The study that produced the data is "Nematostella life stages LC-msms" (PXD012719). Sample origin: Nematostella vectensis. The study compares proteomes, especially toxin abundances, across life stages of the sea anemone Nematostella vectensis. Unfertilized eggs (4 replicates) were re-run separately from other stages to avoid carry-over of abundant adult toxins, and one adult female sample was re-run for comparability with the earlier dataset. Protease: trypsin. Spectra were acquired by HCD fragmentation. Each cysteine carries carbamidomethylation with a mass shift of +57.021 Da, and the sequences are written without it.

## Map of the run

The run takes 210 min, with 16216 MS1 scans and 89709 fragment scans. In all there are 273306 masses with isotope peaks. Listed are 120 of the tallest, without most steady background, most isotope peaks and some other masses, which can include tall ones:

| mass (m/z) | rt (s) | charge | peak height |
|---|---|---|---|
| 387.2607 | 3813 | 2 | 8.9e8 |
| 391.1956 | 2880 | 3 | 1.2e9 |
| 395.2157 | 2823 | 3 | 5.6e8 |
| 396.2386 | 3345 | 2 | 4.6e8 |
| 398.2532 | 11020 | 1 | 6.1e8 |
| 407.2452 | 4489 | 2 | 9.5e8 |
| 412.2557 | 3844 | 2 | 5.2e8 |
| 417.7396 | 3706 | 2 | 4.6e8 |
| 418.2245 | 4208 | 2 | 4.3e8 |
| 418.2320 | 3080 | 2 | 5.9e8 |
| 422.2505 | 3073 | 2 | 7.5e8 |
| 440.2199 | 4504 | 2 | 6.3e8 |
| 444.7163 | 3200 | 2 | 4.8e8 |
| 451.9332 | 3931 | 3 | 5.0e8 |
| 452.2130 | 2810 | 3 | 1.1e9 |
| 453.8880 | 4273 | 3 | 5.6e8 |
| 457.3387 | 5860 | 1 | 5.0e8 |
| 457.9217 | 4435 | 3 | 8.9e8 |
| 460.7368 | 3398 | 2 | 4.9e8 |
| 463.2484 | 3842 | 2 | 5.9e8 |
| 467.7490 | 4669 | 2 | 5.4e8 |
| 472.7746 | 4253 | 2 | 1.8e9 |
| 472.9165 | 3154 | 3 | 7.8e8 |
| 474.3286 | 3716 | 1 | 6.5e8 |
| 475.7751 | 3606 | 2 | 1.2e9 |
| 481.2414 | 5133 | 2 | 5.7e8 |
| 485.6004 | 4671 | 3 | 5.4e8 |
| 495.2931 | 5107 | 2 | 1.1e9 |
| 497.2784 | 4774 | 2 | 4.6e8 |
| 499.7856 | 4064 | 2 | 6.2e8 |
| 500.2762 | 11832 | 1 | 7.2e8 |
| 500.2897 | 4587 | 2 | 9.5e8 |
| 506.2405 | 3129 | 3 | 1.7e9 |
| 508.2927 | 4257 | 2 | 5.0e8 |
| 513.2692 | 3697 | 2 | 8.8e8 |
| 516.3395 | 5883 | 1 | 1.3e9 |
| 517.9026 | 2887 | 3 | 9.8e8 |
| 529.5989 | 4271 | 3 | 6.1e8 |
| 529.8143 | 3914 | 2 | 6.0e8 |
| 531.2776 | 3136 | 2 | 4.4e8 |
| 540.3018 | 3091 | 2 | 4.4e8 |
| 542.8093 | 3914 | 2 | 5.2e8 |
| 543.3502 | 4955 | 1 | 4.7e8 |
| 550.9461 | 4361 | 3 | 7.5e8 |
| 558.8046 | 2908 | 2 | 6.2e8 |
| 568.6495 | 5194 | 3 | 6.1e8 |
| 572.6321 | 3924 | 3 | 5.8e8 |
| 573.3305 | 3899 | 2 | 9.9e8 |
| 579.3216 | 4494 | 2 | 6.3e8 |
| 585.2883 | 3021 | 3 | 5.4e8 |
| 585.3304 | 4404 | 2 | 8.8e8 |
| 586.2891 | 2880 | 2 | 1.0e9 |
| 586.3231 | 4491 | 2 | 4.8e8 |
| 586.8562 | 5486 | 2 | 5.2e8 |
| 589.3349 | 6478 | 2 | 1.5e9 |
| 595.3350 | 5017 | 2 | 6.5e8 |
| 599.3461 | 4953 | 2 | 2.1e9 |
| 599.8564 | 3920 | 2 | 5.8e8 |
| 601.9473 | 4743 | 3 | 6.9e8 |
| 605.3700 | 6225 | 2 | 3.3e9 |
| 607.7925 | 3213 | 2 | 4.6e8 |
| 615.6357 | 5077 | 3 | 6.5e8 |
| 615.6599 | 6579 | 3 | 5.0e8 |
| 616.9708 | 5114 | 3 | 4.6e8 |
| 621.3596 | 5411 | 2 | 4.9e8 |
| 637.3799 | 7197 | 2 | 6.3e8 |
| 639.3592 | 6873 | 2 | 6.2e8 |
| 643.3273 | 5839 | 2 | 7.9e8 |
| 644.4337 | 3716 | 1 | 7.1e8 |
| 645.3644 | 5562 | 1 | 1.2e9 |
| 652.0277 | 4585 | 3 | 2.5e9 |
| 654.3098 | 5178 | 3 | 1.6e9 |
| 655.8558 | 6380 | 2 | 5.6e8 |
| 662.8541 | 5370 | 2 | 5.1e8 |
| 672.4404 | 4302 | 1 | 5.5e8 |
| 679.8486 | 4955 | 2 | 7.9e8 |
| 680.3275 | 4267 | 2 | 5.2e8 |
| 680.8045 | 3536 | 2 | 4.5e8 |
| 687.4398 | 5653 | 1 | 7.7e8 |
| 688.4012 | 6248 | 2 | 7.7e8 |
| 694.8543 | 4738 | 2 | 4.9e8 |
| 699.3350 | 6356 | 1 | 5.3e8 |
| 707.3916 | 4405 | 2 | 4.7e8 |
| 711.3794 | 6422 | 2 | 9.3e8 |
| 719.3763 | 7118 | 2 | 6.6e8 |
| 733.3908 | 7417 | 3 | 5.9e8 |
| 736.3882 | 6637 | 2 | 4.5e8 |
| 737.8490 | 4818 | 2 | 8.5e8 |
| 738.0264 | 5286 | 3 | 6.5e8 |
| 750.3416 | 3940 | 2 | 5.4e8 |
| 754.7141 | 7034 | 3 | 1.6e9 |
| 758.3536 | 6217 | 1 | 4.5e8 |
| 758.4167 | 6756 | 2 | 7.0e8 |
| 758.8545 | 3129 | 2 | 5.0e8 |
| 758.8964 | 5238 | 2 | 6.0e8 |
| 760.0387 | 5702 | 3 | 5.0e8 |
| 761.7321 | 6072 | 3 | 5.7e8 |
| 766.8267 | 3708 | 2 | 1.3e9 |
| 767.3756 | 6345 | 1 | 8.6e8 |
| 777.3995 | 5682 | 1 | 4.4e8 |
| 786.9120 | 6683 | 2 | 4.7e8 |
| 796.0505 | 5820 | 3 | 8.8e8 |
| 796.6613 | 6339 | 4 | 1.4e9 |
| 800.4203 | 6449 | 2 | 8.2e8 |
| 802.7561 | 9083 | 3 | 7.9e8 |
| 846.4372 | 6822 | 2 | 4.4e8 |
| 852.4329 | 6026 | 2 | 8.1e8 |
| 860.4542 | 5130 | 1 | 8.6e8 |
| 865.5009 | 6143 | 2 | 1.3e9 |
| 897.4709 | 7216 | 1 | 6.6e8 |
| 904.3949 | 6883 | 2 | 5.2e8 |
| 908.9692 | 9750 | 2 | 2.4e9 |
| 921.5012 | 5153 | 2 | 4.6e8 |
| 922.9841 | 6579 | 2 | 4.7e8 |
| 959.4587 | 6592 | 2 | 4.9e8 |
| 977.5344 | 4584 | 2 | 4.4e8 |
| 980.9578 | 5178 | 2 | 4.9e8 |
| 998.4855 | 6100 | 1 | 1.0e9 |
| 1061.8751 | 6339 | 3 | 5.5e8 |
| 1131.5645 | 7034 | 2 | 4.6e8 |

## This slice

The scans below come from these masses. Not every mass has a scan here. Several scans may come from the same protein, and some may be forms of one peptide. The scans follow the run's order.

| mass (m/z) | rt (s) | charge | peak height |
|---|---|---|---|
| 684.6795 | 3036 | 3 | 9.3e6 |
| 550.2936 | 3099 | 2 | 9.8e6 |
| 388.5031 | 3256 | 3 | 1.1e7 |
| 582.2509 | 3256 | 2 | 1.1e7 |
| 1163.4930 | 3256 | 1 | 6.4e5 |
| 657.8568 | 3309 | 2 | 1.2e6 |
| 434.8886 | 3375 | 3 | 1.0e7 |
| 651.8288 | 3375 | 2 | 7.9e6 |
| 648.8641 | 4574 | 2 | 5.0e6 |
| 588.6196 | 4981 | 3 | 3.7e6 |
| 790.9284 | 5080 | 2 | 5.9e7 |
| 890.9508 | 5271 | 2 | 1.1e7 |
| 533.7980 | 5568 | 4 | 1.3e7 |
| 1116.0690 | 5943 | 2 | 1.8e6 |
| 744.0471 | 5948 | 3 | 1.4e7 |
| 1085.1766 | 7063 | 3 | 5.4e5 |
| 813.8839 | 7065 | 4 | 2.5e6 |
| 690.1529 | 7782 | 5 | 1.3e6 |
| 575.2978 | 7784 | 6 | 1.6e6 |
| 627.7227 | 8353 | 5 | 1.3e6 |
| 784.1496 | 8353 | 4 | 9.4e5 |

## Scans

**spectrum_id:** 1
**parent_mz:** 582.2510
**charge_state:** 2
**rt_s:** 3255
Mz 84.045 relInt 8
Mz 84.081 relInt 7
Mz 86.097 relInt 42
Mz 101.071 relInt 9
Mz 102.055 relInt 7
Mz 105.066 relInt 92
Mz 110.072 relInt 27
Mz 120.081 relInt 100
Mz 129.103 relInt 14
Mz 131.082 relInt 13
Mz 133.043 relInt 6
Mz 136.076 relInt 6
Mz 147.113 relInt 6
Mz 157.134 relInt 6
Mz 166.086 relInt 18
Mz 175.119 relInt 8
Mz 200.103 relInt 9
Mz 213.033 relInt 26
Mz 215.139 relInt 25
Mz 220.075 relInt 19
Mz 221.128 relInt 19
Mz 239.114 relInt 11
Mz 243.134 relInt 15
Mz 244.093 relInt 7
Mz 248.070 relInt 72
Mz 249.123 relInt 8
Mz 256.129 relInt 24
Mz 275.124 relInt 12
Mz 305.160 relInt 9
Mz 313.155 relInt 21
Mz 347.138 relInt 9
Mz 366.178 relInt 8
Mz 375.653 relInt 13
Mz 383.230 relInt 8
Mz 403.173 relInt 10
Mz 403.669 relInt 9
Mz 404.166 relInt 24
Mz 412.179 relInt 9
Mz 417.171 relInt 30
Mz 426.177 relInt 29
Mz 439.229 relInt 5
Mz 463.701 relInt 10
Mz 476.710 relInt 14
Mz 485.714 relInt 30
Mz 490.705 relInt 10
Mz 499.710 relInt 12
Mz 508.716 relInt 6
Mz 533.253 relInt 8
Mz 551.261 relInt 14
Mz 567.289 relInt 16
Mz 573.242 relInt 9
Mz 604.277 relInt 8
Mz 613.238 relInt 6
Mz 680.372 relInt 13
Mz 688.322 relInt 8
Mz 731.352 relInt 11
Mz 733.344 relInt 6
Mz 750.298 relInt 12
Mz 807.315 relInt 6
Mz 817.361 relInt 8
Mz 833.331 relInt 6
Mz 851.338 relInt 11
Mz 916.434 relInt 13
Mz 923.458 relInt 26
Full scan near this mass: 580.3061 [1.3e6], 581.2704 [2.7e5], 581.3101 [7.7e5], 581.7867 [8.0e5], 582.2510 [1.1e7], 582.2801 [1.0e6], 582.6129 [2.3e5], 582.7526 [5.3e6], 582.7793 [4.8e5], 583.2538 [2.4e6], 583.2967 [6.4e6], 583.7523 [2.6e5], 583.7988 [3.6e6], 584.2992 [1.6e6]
Rank 1: SCVEHHTFF [almost certain]
What each peak is:
imm(F) 120.08
b2+ 248.07
b7-H2O++ 417.17
b7++ 426.18
imm(H) 110.07
internal EHH 404.17
y2+ 313.16
a2+ 220.08
internal TF-CO 221.13
y1+ 166.09
y4+ 551.26
y7+ 916.43
b6++ 375.65
internal HH 275.12
b8++ 499.71
b6+ 750.30
b7+ 851.34
internal HT 239.11
b8-H2O++ 490.71
parent-H2O++ 573.24
b3+ 347.14
y5+ 688.32
y4-H2O+ 533.25
internal TF 249.12
imm(E-H2O) 84.05
internal VEH 366.18
y6+ 817.36
imm(E) 102.06
b5+ 613.24
imm(C(cam)) 133.04
b7-H2O+ 833.33

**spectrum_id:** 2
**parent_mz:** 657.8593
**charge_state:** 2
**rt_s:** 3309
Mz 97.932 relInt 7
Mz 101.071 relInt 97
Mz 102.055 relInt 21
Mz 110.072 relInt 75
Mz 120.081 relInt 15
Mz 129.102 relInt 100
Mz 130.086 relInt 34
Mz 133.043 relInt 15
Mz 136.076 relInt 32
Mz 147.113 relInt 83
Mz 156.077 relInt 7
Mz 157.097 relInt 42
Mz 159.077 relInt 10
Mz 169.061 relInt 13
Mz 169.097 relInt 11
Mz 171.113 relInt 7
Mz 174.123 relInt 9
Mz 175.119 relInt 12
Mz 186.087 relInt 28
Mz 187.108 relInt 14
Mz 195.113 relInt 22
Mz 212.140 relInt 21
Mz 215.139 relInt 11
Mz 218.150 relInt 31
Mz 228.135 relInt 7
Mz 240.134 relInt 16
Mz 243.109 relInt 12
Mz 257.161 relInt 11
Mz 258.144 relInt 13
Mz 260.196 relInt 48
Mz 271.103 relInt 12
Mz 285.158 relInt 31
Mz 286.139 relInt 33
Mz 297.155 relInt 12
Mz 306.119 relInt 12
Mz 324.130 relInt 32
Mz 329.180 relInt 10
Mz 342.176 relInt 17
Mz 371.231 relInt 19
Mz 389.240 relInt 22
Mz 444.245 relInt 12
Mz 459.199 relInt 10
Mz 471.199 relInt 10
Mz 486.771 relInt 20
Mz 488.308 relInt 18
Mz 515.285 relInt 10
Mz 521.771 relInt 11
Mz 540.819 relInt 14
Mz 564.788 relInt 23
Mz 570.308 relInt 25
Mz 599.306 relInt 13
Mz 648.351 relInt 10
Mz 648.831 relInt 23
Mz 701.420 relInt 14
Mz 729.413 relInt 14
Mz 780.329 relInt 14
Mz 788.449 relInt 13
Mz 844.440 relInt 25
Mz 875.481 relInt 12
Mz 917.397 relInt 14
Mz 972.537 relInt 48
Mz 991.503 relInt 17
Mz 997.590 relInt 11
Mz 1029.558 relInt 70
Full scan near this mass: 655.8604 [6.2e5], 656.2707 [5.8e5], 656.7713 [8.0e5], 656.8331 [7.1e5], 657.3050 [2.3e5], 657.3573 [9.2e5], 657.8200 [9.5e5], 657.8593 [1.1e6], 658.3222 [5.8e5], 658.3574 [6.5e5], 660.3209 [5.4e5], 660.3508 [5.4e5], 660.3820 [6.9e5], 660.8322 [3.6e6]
Rank 1: VGQGPSSNVVEIK via the M+1 peak [almost certain]
What each peak is:
a2+ 129.10
imm(Q) 101.07
y1+ 147.11
y10+ 1029.56
y2+ 260.20
y9+ 972.54
b2+ 157.10
y1-NH3+ 130.09
b3+ 285.16
internal GQ 186.09
y11-H2O++ 570.31
y3+ 389.24
imm(E) 102.06
y9++ 486.77
y3-H2O+ 371.23
y4+ 488.31
b4+ 342.18
y6+ 701.42
y7+ 788.45
y12-NH3++ 599.31
internal GQG 243.11
y8+ 875.48
a3+ 257.16
parent-H2O++ 648.35
y10++ 515.29

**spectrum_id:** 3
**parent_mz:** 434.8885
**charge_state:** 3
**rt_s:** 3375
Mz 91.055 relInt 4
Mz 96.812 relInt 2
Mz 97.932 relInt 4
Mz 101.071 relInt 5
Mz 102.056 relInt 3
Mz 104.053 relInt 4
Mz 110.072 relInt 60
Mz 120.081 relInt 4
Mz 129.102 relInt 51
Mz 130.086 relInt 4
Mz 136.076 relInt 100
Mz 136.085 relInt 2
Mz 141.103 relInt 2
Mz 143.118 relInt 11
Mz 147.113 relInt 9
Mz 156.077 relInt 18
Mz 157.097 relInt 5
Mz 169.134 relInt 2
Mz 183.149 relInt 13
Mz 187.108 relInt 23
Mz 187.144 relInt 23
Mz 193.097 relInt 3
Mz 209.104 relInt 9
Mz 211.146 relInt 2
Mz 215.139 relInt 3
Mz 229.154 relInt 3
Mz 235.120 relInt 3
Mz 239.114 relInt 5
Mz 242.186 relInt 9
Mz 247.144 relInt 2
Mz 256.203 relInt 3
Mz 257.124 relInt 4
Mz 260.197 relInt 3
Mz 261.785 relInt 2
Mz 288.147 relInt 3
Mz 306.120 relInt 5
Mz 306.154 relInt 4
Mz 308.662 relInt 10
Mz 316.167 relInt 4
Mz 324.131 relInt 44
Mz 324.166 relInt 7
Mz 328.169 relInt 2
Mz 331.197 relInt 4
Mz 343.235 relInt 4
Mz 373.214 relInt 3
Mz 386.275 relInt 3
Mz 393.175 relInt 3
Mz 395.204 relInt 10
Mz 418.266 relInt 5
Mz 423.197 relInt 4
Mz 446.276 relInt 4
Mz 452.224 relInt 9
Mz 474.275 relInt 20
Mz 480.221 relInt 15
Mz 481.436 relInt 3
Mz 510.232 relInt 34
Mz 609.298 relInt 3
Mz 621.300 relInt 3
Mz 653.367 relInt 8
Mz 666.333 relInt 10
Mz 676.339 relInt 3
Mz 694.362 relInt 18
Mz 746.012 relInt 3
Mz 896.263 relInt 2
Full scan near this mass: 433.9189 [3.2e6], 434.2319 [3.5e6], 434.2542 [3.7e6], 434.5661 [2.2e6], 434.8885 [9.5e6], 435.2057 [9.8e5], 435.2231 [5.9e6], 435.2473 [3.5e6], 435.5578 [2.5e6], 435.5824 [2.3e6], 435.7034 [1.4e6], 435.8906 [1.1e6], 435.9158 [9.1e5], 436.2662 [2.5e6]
Rank 1: KLTMYGVDAHPA [almost certain]
What each peak is:
imm(Y) 136.08
imm(H) 110.07
internal GV-CO 129.10
internal DAH 324.13
y5+ 510.23
y2+ 187.11
internal LT-CO 187.14
b4+ 474.28
b6+ 694.36
y4+ 395.20
internal AH 209.10
b2+ 242.19
y3+ 324.17
internal GV 157.10
internal VDAH 423.20
imm(M) 104.05
b3+ 343.24
y3-H2O+ 306.15
b6-H2O+ 676.34
internal HP 235.12
y6+ 609.30
internal LT 215.14

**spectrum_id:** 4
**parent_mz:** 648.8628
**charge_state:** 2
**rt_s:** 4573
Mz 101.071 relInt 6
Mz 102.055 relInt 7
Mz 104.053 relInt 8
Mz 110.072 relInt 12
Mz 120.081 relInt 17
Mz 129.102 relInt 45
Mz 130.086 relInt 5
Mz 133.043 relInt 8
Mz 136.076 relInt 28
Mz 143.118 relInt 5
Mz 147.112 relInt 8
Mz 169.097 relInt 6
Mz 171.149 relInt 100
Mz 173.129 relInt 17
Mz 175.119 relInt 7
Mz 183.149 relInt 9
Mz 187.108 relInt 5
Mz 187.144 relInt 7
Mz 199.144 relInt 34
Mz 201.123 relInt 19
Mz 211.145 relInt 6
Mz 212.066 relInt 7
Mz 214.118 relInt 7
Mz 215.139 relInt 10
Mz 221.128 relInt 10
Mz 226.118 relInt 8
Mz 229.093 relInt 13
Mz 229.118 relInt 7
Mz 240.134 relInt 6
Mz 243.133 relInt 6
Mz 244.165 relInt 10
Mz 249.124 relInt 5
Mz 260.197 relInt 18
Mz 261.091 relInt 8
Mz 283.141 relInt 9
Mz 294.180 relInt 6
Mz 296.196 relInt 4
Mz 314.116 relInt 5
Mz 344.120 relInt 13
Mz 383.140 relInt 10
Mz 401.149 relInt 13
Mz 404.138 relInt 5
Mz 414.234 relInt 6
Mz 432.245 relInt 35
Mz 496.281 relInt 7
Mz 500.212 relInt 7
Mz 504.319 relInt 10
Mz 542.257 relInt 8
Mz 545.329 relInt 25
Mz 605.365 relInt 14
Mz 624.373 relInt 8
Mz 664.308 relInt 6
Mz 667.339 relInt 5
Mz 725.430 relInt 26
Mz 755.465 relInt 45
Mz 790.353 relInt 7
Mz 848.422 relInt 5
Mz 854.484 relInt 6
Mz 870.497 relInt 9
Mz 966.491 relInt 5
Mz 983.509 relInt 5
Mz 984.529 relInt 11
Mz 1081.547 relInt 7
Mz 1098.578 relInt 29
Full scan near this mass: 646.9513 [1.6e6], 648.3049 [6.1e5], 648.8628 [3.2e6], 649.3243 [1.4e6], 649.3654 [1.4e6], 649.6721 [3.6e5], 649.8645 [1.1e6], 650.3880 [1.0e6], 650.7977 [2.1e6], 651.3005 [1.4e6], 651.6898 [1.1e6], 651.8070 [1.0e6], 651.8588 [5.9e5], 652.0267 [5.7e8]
Rank 1: ISLEEPAVSPVR [highly likely]
What each peak is:
y7+ 725.43
b2+ 201.12
a2+ 173.13
imm(E) 102.06
y1+ 175.12
y9+ 983.51
y9-NH3+ 966.49
b3-H2O+ 296.20

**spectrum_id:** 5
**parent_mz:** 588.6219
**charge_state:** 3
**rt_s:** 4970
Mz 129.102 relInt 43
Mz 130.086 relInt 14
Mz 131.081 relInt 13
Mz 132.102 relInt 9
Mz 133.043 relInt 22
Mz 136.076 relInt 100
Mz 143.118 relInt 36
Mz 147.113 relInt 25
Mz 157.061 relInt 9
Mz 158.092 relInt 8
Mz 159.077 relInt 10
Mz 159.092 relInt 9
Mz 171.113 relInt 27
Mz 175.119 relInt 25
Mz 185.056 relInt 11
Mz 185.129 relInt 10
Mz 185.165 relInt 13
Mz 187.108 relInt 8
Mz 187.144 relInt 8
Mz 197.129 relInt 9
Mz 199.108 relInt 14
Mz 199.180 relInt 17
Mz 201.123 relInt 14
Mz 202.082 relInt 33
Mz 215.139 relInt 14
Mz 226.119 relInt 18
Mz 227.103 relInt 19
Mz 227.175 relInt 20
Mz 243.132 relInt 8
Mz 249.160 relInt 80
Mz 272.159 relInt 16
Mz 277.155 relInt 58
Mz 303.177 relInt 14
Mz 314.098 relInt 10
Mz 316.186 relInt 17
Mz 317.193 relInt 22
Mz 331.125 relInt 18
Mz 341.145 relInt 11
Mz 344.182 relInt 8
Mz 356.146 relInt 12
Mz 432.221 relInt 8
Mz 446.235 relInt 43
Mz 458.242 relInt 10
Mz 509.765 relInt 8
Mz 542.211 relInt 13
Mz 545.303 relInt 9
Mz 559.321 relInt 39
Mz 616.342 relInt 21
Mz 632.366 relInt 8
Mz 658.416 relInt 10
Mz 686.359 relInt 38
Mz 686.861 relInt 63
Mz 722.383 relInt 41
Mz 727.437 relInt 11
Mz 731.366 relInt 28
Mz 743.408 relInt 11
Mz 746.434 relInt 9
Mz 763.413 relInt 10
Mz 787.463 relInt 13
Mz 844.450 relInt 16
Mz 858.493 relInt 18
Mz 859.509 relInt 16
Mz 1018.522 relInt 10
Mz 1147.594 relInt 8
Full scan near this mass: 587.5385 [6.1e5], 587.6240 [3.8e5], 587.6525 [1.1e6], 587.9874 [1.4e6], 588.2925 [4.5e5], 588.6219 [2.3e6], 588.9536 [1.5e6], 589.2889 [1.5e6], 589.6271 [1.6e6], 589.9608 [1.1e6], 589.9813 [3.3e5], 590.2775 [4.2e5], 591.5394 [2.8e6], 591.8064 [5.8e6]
Rank 1: GLTPEEADTQYLEAAR [highly likely]
What each peak is:
imm(Y) 136.08
y4+ 446.24
y6+ 722.38
y5+ 559.32
a2+ 143.12
b2+ 171.11
y1+ 175.12
y3+ 317.19
b3+ 272.16
internal PEEAD 542.21
internal PEE 356.15
y1-NH3+ 158.09

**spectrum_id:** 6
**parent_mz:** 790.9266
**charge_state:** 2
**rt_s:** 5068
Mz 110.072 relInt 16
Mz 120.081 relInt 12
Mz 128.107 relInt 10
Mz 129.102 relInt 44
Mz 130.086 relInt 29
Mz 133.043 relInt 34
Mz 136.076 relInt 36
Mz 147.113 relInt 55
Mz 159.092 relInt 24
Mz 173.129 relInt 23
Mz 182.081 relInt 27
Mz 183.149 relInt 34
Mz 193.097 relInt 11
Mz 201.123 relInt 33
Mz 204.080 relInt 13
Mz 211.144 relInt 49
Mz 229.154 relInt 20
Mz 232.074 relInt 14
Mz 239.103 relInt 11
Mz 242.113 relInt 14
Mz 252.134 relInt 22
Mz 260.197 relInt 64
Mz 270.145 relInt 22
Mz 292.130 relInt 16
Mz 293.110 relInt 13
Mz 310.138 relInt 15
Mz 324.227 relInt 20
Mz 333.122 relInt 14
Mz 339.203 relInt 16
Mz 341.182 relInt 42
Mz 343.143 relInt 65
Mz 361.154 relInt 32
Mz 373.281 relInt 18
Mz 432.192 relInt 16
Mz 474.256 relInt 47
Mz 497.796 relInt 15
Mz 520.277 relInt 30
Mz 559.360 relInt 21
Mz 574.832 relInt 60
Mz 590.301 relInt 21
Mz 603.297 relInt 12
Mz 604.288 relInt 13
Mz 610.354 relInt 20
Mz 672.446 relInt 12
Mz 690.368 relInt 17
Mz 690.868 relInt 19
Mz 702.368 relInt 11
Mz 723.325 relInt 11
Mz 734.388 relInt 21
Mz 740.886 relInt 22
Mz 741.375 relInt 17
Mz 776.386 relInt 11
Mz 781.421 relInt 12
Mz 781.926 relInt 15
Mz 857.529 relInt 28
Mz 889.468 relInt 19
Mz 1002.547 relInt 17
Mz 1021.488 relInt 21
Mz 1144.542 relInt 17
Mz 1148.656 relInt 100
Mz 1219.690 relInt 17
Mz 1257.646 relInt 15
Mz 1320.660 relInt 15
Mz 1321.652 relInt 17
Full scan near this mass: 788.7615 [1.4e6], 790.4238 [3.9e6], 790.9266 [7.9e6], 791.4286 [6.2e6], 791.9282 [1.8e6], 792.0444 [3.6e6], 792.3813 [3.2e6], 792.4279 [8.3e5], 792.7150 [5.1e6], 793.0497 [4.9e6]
Rank 1: IPILNDNVVEPTEK [almost certain]
What each peak is:
y1+ 147.11
b2+ 211.14
y4+ 474.26
y1-H2O+ 129.10
a2+ 183.15
y1-NH3+ 130.09
y13++ 734.39
b3+ 324.23
y10+ 1144.54
parent-H2O++ 781.93
y5+ 603.30
y6+ 702.37

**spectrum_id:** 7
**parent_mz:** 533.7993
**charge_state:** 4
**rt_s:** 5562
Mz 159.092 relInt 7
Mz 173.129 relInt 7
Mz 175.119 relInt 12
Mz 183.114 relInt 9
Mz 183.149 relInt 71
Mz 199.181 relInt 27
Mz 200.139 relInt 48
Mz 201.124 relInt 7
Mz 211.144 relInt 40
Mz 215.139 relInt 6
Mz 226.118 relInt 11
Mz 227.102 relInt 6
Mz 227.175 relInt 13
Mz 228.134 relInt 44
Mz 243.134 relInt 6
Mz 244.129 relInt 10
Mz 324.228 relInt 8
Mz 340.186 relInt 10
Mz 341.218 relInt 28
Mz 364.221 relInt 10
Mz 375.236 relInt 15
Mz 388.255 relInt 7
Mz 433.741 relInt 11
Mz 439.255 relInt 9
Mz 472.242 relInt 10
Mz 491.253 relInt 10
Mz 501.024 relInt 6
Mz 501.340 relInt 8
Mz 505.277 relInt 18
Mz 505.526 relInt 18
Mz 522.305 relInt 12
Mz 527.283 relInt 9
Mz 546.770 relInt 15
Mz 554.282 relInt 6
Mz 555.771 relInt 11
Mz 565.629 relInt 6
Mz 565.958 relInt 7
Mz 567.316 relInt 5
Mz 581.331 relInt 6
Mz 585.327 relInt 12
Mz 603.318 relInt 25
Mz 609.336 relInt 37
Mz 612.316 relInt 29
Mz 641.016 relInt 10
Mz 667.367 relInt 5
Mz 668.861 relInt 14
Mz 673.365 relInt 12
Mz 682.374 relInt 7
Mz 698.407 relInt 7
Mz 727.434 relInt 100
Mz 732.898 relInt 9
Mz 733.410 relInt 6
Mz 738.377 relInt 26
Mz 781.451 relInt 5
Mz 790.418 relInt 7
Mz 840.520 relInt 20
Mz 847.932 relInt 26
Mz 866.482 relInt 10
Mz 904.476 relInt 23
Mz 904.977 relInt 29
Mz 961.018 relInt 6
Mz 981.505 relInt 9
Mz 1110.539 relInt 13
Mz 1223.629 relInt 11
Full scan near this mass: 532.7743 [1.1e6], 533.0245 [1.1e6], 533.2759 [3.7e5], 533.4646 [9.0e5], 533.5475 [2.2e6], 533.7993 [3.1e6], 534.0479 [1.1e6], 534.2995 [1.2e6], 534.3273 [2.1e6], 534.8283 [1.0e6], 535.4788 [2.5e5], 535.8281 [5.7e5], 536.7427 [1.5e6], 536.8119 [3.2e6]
Rank 1: LPIIDDKLIEDKESFTVR via the M+1 peak [almost certain]
What each peak is:
a2+ 183.15
b2+ 211.14
y5+ 609.34
y10++ 612.32
y15++ M+1 904.98
internal II-CO 199.18
y14++ 847.93
y6+ 738.38
y15+++ 603.32
y15++ 904.48
y4-NH3+ 505.28
y3+ 375.24
y9-H2O++ 546.77
y11++ 668.86
internal II 227.18
y9+ 1110.54
y4+ 522.31
y1+ 175.12
y17+++ 673.37
y9++ 555.77
y7++ 433.74
y10+ 1223.63
y7+ 866.48
y8++ 491.25
internal DK 244.13
internal IDDK 472.24
y16+++ 641.02
internal PIID 439.26
y13+++ 527.28
internal TV-H2O 183.11
y8+ 981.51
b3+ 324.23
y13++ 790.42
internal TV 201.12
internal PIIDDK 682.37
y14+++ M+1 565.96
internal TV-CO 173.13
internal IE 243.13
internal PIIDD 554.28
y16++ 961.02
internal IE-CO 215.14
y14+++ 565.63
b6+ 667.37

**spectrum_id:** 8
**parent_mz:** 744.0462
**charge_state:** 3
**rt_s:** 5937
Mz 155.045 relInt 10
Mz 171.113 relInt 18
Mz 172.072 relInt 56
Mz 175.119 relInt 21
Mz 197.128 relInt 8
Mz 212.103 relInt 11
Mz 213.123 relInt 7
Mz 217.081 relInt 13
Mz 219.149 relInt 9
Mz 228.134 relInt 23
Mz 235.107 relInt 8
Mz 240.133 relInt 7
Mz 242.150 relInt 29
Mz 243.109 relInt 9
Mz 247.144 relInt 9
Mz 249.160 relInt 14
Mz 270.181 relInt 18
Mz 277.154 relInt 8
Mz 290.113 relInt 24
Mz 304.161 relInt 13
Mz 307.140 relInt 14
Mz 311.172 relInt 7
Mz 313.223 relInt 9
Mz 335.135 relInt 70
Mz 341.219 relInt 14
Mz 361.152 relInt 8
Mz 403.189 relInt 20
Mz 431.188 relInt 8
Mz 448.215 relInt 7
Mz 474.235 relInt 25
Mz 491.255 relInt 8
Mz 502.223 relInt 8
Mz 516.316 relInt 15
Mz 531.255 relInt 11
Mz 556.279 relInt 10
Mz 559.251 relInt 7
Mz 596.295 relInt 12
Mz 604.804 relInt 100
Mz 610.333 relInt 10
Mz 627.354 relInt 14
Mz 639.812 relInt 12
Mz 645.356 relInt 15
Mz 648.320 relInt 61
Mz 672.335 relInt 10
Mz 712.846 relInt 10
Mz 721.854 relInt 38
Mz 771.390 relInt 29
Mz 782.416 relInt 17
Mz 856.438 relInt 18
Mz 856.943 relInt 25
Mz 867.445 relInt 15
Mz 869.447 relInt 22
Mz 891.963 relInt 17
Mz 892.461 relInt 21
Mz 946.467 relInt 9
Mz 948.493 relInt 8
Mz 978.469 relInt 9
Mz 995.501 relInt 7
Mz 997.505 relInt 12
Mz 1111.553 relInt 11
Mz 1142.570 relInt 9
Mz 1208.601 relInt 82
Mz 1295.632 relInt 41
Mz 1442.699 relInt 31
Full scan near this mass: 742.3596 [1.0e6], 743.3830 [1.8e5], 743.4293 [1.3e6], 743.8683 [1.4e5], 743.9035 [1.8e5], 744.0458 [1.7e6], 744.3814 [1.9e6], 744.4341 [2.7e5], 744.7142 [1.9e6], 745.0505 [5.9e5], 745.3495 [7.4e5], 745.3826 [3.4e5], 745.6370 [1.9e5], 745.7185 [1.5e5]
Rank 1: GNYLAGLVFSPNQSHELVER [almost certain]
What each peak is:
y10++ 604.80
y10+ 1208.60
b3+ 335.14
y11++ 648.32
b2+ 172.07
y11+ 1295.63
y12++ 721.85
y12+ 1442.70
internal LAG 242.15
y13++ 771.39
y15++ M+1 856.94
y7+ 869.45
y16++ M+1 892.46
y1+ 175.12
y15++ 856.44
internal GL 171.11
internal GLV 270.18
y6+ 782.42
y16++ 891.96
y5+ 645.36
y4+ 516.32
internal YL-CO 249.16
internal AGLV 341.22
a3+ 307.14
y2+ 304.16
y11-NH3++ 639.81
y8+ 997.51
y10-NH3++ 596.30
internal PN 212.10
y9+ 1111.55
y9++ 556.28
b7-NH3+ 672.34
b2-NH3+ 155.05
y12-H2O++ 712.85
internal VF-CO 219.15
internal NQ 243.11
internal VF 247.14
b4-NH3+ 431.19
internal YL 277.15
internal FS 235.11
b6-NH3+ 559.25
b4+ 448.22

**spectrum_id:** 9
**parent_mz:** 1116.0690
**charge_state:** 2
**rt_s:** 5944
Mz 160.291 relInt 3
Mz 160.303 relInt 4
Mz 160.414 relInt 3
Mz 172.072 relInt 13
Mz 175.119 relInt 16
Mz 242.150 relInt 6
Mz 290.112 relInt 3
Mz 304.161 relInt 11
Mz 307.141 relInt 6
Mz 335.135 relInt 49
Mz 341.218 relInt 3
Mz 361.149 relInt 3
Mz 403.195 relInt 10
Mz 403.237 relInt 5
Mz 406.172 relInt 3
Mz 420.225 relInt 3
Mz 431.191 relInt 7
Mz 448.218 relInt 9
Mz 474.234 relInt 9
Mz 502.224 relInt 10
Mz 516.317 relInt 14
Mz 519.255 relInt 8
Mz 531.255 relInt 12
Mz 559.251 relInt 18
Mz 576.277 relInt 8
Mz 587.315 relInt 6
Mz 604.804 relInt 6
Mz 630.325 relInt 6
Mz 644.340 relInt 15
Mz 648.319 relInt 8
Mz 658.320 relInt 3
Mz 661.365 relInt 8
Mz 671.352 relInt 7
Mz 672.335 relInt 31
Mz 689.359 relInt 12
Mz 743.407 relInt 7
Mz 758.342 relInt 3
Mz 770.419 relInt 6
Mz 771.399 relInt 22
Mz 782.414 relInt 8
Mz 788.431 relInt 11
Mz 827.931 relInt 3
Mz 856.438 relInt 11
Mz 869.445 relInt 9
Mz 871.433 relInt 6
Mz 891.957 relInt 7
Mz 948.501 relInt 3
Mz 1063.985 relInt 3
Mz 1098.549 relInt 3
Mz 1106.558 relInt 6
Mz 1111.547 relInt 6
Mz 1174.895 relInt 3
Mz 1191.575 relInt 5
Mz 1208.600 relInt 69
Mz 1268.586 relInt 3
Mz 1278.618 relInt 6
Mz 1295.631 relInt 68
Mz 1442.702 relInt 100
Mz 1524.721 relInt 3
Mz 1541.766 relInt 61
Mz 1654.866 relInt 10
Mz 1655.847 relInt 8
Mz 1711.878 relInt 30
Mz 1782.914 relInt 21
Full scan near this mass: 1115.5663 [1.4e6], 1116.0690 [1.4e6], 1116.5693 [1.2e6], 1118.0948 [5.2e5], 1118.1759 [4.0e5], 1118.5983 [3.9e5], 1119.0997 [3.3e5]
Rank 1: GNYLAGLVFSPNQSHELVER via the M+1 peak [almost certain]
What each peak is:
y12+ 1442.70
y10+ 1208.60
y11+ 1295.63
y13+ 1541.77
b3+ 335.14
b7-NH3+ 672.34
y15+ 1711.88
y16+ 1782.91
b6-NH3+ 559.25
y1+ 175.12
y4+ 516.32
b2+ 172.07
b7+ 689.36
y2+ 304.16
y15++ 856.44
b8+ 788.43
y14+ 1654.87
b5-NH3+ 502.22
b4+ 448.22
y7+ 869.45
b6+ 576.28
y11++ 648.32
y6+ 782.41
b5+ 519.26
a7+ 661.37
b7-H2O+ 671.35
b4-NH3+ 431.19
y16++ 891.96
y11-NH3+ 1278.62
y9+ 1111.55
internal LAG 242.15
y10++ 604.80
a3+ 307.14
parent-H2O++ 1106.56
b8-H2O+ 770.42
y10-NH3+ 1191.58
internal AGLV 341.22
a4+ 420.23
y14++ 827.93
y17++ 948.50

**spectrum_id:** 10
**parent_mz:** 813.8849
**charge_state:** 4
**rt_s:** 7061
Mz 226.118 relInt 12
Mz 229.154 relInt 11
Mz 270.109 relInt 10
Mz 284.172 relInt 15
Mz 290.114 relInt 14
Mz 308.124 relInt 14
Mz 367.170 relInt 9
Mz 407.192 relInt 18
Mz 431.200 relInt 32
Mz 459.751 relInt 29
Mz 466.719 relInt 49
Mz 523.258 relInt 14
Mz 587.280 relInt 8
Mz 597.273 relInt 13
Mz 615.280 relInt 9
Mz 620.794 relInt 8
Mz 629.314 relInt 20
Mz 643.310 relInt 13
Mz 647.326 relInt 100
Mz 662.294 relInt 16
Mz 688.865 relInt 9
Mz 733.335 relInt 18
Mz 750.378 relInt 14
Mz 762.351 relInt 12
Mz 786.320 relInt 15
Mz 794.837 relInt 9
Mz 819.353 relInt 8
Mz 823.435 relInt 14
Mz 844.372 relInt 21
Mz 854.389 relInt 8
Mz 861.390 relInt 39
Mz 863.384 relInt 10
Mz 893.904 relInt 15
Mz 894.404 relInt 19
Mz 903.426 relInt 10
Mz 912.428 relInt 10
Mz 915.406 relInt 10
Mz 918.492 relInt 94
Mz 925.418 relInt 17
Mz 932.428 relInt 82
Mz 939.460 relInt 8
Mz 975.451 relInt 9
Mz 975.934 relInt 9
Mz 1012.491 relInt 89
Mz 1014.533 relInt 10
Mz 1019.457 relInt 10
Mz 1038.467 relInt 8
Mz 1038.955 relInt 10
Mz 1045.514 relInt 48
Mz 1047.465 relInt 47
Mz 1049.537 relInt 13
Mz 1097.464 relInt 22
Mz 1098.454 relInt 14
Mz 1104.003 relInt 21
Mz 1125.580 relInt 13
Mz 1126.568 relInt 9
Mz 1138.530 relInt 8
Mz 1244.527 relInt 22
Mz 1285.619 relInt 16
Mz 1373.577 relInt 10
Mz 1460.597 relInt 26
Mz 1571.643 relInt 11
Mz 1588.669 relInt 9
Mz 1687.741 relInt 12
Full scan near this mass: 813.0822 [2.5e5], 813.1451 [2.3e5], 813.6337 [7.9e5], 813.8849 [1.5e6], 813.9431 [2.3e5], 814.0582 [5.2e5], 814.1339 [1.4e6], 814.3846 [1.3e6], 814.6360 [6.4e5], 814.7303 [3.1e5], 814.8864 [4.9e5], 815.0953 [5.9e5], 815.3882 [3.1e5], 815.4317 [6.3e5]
Rank 1: LPCSFGAQALLGSYVVQSEFGDYDPHEHK via the M+1 peak [almost certain]
What each peak is:
y5+ 647.33
b9+ 932.43
b10+ 1045.51
y18++ 1047.47
b8+ 861.39
y12+ 1460.60
y9+ 1097.46
y10+ 1244.53
y19++ 1104.00
y14++ 844.37
y5-H2O+ 629.31
y15++ M+1 894.40
internal GSYV 407.19
b7+ 733.34
y7+ 925.42
b13-NH3+ 1285.62
b6+ 662.29
y13-NH3++ 786.32
y2+ 284.17
y15++ 893.90
internal GSY-H2O 290.11
internal GSY 308.12
y6+ 762.35
y14+ 1687.74
y13-NH3+ 1571.64
b9-NH3+ 915.41
y11+ 1373.58
y18-NH3++ 1038.96
y13+ 1588.67
y13++ 794.84
y18-H2O++ 1038.47

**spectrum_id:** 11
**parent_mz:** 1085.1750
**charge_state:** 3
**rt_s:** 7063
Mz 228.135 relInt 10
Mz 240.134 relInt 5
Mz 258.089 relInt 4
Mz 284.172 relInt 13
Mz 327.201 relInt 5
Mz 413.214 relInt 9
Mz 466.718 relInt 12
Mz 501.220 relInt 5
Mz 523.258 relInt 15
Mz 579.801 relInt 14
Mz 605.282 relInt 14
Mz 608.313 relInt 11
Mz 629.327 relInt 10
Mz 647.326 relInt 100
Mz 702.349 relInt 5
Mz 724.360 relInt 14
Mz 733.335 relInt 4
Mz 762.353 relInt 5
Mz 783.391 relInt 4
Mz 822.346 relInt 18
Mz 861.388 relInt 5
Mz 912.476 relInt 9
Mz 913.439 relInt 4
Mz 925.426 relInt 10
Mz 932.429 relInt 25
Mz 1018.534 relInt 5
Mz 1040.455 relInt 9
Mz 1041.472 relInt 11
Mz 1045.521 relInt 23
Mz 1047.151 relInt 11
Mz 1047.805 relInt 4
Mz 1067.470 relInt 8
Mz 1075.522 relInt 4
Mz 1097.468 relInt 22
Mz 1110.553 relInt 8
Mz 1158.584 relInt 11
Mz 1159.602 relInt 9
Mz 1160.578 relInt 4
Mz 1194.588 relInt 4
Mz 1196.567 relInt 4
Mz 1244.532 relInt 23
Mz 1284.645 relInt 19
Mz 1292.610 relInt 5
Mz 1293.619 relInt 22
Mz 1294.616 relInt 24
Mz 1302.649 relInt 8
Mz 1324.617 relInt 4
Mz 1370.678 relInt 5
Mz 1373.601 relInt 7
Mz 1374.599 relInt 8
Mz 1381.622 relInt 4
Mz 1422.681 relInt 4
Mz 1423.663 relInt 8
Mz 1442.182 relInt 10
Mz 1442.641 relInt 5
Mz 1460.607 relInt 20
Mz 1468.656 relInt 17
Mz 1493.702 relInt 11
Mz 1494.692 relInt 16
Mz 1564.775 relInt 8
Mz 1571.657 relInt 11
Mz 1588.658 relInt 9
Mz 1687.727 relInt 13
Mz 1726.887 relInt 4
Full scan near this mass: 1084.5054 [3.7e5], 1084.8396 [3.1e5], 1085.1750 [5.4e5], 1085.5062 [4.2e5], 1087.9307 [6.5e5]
Rank 1: LPCSFGAQALLGSYVVQSEFGDYDPHEHK via the M+2 peak [highly likely]
What each peak is:
y5+ 647.33
b9+ 932.43
y10+ 1244.53
b10+ 1045.52
y9+ 1097.47
y12+ 1460.61
b13-H2O+ 1284.65
b5+ 605.28
y2+ 284.17
y14+ 1687.73
b11+ 1158.58
y13-NH3+ 1571.66
internal VQ 228.14
y7+ 925.43
y5-H2O+ 629.33
y13+ 1588.66
y3+ 413.21
y8+ 1040.46
y11+ M+1 1374.60
b15+ 1564.78
b13+ 1302.65
y11+ 1373.60
y6+ 762.35
internal PHEH 501.22
b8+ 861.39
internal VVQ 327.20
internal PC 258.09
b7+ 733.34

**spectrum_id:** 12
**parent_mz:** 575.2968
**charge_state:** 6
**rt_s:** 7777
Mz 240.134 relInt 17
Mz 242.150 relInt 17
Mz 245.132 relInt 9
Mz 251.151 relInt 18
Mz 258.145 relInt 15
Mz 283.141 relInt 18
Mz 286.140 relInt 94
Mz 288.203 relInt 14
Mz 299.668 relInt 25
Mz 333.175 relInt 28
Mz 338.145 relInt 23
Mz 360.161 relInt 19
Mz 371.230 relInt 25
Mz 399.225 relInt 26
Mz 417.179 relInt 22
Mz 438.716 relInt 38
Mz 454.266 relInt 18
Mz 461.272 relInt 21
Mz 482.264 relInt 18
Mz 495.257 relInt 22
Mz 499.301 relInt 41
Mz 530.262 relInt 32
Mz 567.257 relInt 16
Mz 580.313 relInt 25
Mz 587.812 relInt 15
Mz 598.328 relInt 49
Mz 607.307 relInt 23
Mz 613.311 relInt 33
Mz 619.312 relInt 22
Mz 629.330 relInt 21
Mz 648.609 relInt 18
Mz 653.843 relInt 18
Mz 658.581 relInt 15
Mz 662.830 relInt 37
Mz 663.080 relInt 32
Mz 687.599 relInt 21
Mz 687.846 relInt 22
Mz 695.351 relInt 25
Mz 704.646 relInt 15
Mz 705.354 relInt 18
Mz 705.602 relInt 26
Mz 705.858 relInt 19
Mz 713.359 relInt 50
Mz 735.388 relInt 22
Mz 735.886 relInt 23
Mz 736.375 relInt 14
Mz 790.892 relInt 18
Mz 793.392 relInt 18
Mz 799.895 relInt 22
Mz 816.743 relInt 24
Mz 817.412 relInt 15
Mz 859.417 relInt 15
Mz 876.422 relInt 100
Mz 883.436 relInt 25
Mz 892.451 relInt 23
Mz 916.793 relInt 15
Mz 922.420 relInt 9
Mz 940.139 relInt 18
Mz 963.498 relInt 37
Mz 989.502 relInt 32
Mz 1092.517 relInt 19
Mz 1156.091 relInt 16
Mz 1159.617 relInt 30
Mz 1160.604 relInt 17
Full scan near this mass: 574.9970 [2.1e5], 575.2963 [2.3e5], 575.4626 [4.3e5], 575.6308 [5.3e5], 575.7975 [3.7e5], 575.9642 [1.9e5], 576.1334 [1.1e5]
Rank 1: GIDLMVAVAEHLNLDEKEYFGLLYDHKGEK [almost certain]
What each peak is:
y7+ 876.42
b3+ 286.14
y6+ 713.36
y5+ 598.33
y7++ 438.72
b5+ 530.26
y8+ 989.50
y10+ 1159.62
y3+ 333.18
b4+ 399.23
a4+ 371.23
y17+++ 695.35
y5++ 299.67
y10++ 580.31
y22+++ 883.44
y20+++ 816.74
internal AEH 338.15
y15+++ 619.31
y8++ 495.26
y13++ 799.90
y4+ 461.27
b6+ 629.33
internal DLM 360.16
y24+++ 940.14
internal HL 251.15
y13-H2O++ 790.89
y11++ 653.84
internal AVA 242.15
y19++ 1156.09
a3+ 258.15
internal LM 245.13

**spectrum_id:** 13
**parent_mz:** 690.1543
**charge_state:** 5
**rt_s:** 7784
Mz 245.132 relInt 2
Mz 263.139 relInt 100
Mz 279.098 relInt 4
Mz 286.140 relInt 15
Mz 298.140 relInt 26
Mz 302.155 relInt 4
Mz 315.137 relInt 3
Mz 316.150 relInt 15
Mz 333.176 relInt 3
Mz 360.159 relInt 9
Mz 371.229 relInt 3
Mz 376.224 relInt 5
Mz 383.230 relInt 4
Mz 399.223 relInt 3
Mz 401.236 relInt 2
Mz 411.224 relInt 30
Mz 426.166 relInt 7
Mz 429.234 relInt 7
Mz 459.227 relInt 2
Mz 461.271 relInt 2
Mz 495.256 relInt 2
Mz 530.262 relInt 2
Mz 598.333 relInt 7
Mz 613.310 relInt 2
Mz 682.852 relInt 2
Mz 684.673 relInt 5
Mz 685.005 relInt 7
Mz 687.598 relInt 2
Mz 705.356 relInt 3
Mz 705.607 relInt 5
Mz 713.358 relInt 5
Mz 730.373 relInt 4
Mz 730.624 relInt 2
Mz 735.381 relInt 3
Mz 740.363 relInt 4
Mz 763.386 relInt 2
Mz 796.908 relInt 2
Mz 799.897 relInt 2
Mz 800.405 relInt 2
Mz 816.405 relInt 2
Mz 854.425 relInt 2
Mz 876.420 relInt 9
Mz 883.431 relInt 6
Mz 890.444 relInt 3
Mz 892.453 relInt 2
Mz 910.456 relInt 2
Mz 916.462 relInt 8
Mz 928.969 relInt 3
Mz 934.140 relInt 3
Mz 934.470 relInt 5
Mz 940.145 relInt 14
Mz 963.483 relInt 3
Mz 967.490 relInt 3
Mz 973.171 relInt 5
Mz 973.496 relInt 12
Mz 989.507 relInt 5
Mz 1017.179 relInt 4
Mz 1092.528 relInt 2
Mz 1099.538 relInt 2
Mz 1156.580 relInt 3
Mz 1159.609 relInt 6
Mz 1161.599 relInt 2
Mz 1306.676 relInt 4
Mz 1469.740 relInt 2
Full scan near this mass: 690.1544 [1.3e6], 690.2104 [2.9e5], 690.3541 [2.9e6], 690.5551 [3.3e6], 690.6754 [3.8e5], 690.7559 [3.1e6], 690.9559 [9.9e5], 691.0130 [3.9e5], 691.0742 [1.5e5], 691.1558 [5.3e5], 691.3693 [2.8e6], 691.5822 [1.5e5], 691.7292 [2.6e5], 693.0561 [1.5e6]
The same neutral mass as scan 12, at another charge and at about the same time. Shared peaks include scan 12's y6+, y7+, y8+, y8++, y10+, y13++, y22+++ and y24+++.
Rank 1: GIDLMVAVAEHLNLDEKEYFGLLYDHKGEK [almost certain]
What each peak is:
b3+ 286.14
y3-NH3+ 316.15
y24+++ 940.15
y7+ 876.42
internal DLM 360.16
y23+++ 916.46
y5+ 598.33
y10+ 1159.61
y22+++ 883.43
y8+ 989.51
y25+++ 973.17
y6+ 713.36
y11+ 1306.68
internal MVA 302.16
y3+ 333.18
y12++ 735.38
a4+ 371.23
b4+ 399.22
y18++ 1099.54
y13++ M+1 800.41
b5+ 530.26
internal DLMV 459.23
b20+++ 763.39
y4+ 461.27
y8++ 495.26
y12+ 1469.74
y13++ 799.90

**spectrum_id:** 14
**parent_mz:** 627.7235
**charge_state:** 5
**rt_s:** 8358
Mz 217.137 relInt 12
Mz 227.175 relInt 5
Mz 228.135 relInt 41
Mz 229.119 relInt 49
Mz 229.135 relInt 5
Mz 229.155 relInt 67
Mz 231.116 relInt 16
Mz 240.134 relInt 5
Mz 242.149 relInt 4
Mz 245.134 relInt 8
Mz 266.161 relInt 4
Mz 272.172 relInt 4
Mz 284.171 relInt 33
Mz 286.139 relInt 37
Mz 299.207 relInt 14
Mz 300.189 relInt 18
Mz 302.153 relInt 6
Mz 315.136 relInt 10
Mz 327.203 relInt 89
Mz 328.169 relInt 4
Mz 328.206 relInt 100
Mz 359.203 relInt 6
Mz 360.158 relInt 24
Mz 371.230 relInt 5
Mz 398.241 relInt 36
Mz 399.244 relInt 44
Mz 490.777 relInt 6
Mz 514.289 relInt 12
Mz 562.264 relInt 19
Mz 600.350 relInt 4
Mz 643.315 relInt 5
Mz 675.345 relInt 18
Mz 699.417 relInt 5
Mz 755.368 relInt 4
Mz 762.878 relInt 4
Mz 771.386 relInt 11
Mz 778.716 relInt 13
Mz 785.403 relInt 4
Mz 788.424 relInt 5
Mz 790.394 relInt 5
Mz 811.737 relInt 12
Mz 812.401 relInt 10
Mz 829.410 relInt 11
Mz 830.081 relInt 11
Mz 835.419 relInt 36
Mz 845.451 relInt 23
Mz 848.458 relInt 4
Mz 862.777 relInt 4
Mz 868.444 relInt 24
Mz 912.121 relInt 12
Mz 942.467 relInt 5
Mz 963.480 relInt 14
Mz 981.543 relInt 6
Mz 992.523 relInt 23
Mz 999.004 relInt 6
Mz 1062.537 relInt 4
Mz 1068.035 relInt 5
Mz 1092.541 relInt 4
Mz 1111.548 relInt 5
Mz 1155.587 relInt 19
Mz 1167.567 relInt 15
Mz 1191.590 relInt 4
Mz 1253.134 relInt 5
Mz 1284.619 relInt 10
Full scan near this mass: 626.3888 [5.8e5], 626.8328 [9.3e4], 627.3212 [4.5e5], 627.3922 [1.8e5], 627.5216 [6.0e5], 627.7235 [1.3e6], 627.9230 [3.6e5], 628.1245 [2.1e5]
Rank 1: GIDLMVAVAEHLNLDEKEYFGLLYDHK via the M+2 peak [almost certain]
What each peak is:
b3+ 286.14
y21+++ 835.42
y2+ 284.17
internal DLM 360.16
y22+++ 868.44
y8+ 992.52
y7+ 845.45
y9+ 1155.59
y4+ 562.26
y5+ 675.35
y19++ 1167.57
y19+++ 778.72
y20+++ 811.74
b24+++ 912.12
y12++ 771.39
y10+ 1284.62
y16++ 999.00
internal MVA 302.15
y15++ 942.47
y6+ 788.42
internal AVA 242.15
y2-H2O+ 266.16
b19-NH3++ 1062.54
y12-NH3++ 762.88

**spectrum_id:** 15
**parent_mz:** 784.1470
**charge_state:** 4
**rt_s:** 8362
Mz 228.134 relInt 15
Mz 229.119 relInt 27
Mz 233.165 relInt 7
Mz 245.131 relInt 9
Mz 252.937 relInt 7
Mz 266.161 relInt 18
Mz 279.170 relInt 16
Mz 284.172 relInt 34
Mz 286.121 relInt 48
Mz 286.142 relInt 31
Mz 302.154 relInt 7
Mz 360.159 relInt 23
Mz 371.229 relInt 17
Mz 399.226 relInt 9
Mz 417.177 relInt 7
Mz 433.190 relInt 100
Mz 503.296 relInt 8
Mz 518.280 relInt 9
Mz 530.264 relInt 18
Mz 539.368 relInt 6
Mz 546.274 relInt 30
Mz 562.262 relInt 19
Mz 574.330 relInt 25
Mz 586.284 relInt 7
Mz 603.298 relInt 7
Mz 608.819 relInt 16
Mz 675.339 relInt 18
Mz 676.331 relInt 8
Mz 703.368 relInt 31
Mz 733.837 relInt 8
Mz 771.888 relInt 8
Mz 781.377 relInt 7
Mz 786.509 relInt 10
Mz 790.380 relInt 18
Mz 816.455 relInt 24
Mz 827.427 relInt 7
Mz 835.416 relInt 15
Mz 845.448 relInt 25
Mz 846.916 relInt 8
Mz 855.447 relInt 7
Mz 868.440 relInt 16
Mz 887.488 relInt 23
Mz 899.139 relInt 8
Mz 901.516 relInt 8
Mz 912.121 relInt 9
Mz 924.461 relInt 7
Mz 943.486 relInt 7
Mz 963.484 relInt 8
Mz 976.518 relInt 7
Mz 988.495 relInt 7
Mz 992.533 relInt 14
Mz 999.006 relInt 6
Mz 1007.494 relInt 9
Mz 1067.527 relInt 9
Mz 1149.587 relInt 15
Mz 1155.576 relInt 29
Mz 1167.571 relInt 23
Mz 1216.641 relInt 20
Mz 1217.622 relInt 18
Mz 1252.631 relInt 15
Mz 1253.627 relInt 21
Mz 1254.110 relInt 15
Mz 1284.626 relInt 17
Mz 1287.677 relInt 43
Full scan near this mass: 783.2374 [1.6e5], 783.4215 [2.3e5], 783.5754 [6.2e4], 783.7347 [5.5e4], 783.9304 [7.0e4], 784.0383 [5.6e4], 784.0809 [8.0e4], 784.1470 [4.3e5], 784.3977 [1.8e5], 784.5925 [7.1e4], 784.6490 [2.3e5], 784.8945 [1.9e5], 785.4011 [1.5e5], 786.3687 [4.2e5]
Rank 1: GIDLMVAVAEHLNLDEKEYFGLLYDHK via the M+1 peak [almost certain]
What each peak is:
y2+ 284.17
b3+ 286.14
y9+ 1155.58
y7+ 845.45
internal DLM 360.16
y19++ 1167.57
y4+ 562.26
y2-H2O+ 266.16
b5+ 530.26
y5+ 675.34
a4+ 371.23
y10+ 1284.63
y22+++ 868.44
y21+++ 835.42
y21++ 1252.63
y8+ 992.53
b24+++ 912.12
b4+ 399.23
y17++ 1067.53
internal MVA 302.15
y7-H2O+ 827.43
y16++ 999.01

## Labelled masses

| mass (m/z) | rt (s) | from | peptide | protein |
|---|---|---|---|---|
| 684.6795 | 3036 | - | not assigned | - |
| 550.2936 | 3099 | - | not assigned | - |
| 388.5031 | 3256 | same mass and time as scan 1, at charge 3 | SCVEHHTFF | FERM domain-containing protein (A7SJJ3) |
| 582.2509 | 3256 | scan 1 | SCVEHHTFF | FERM domain-containing protein (A7SJJ3) |
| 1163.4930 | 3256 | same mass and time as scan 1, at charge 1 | SCVEHHTFF | FERM domain-containing protein (A7SJJ3) |
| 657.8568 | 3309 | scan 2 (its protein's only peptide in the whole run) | VGQGPSSNVVEIK via the M+1 peak | Uncharacterized protein (A7RTS7) (rests on one peptide) |
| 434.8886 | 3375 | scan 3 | KLTMYGVDAHPA | FERM domain-containing protein (A7SJJ3) |
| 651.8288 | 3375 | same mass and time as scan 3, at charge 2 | KLTMYGVDAHPA | FERM domain-containing protein (A7SJJ3) |
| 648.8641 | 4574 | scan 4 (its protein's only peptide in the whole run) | ISLEEPAVSPVR | Peptidase S9 prolyl oligopeptidase catalytic domain-containing protein (A7RHN7) (rests on one peptide) |
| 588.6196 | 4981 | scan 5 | GLTPEEADTQYLEAAR | FERM domain-containing protein (A7SJJ3) |
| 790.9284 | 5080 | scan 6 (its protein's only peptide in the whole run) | IPILNDNVVEPTEK | Calx-beta domain-containing protein (A7S430) (rests on one peptide) |
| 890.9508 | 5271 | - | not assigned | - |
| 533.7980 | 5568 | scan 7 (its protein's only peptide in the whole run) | LPIIDDKLIEDKESFTVR via the M+1 peak | Calx-beta domain-containing protein (A7S430) (rests on one peptide) |
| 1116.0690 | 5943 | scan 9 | GNYLAGLVFSPNQSHELVER via the M+1 peak | FERM domain-containing protein (A7SJJ3) |
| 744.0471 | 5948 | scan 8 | GNYLAGLVFSPNQSHELVER | FERM domain-containing protein (A7SJJ3) |
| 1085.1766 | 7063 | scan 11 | LPCSFGAQALLGSYVVQSEFGDYDPHEHK via the M+2 peak | FERM domain-containing protein (A7SJJ3) |
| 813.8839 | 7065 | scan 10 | LPCSFGAQALLGSYVVQSEFGDYDPHEHK via the M+1 peak | FERM domain-containing protein (A7SJJ3) |
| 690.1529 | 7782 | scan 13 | GIDLMVAVAEHLNLDEKEYFGLLYDHKGEK | FERM domain-containing protein (A7SJJ3) |
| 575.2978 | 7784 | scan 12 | GIDLMVAVAEHLNLDEKEYFGLLYDHKGEK | FERM domain-containing protein (A7SJJ3) |
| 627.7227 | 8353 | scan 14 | GIDLMVAVAEHLNLDEKEYFGLLYDHK via the M+2 peak | FERM domain-containing protein (A7SJJ3) |
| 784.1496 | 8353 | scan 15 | GIDLMVAVAEHLNLDEKEYFGLLYDHK via the M+1 peak | FERM domain-containing protein (A7SJJ3) |

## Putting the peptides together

- Scans 1, 3, 5, 8, 9, 10, 11, 12, 13, 14 and 15: 7 peptides of FERM domain-containing protein (NEMVEDRAFT_v1g21807, A7SJJ3). These scans cover residues 7-36, 92-140, 150-177 and 253-261 of its 316 residues.
- Scans 6 and 7: 2 peptides of Calx-beta domain-containing protein (NEMVEDRAFT_v1g103824, A7S430). These scans cover residues 24-37 and 150-167 of its 186 residues.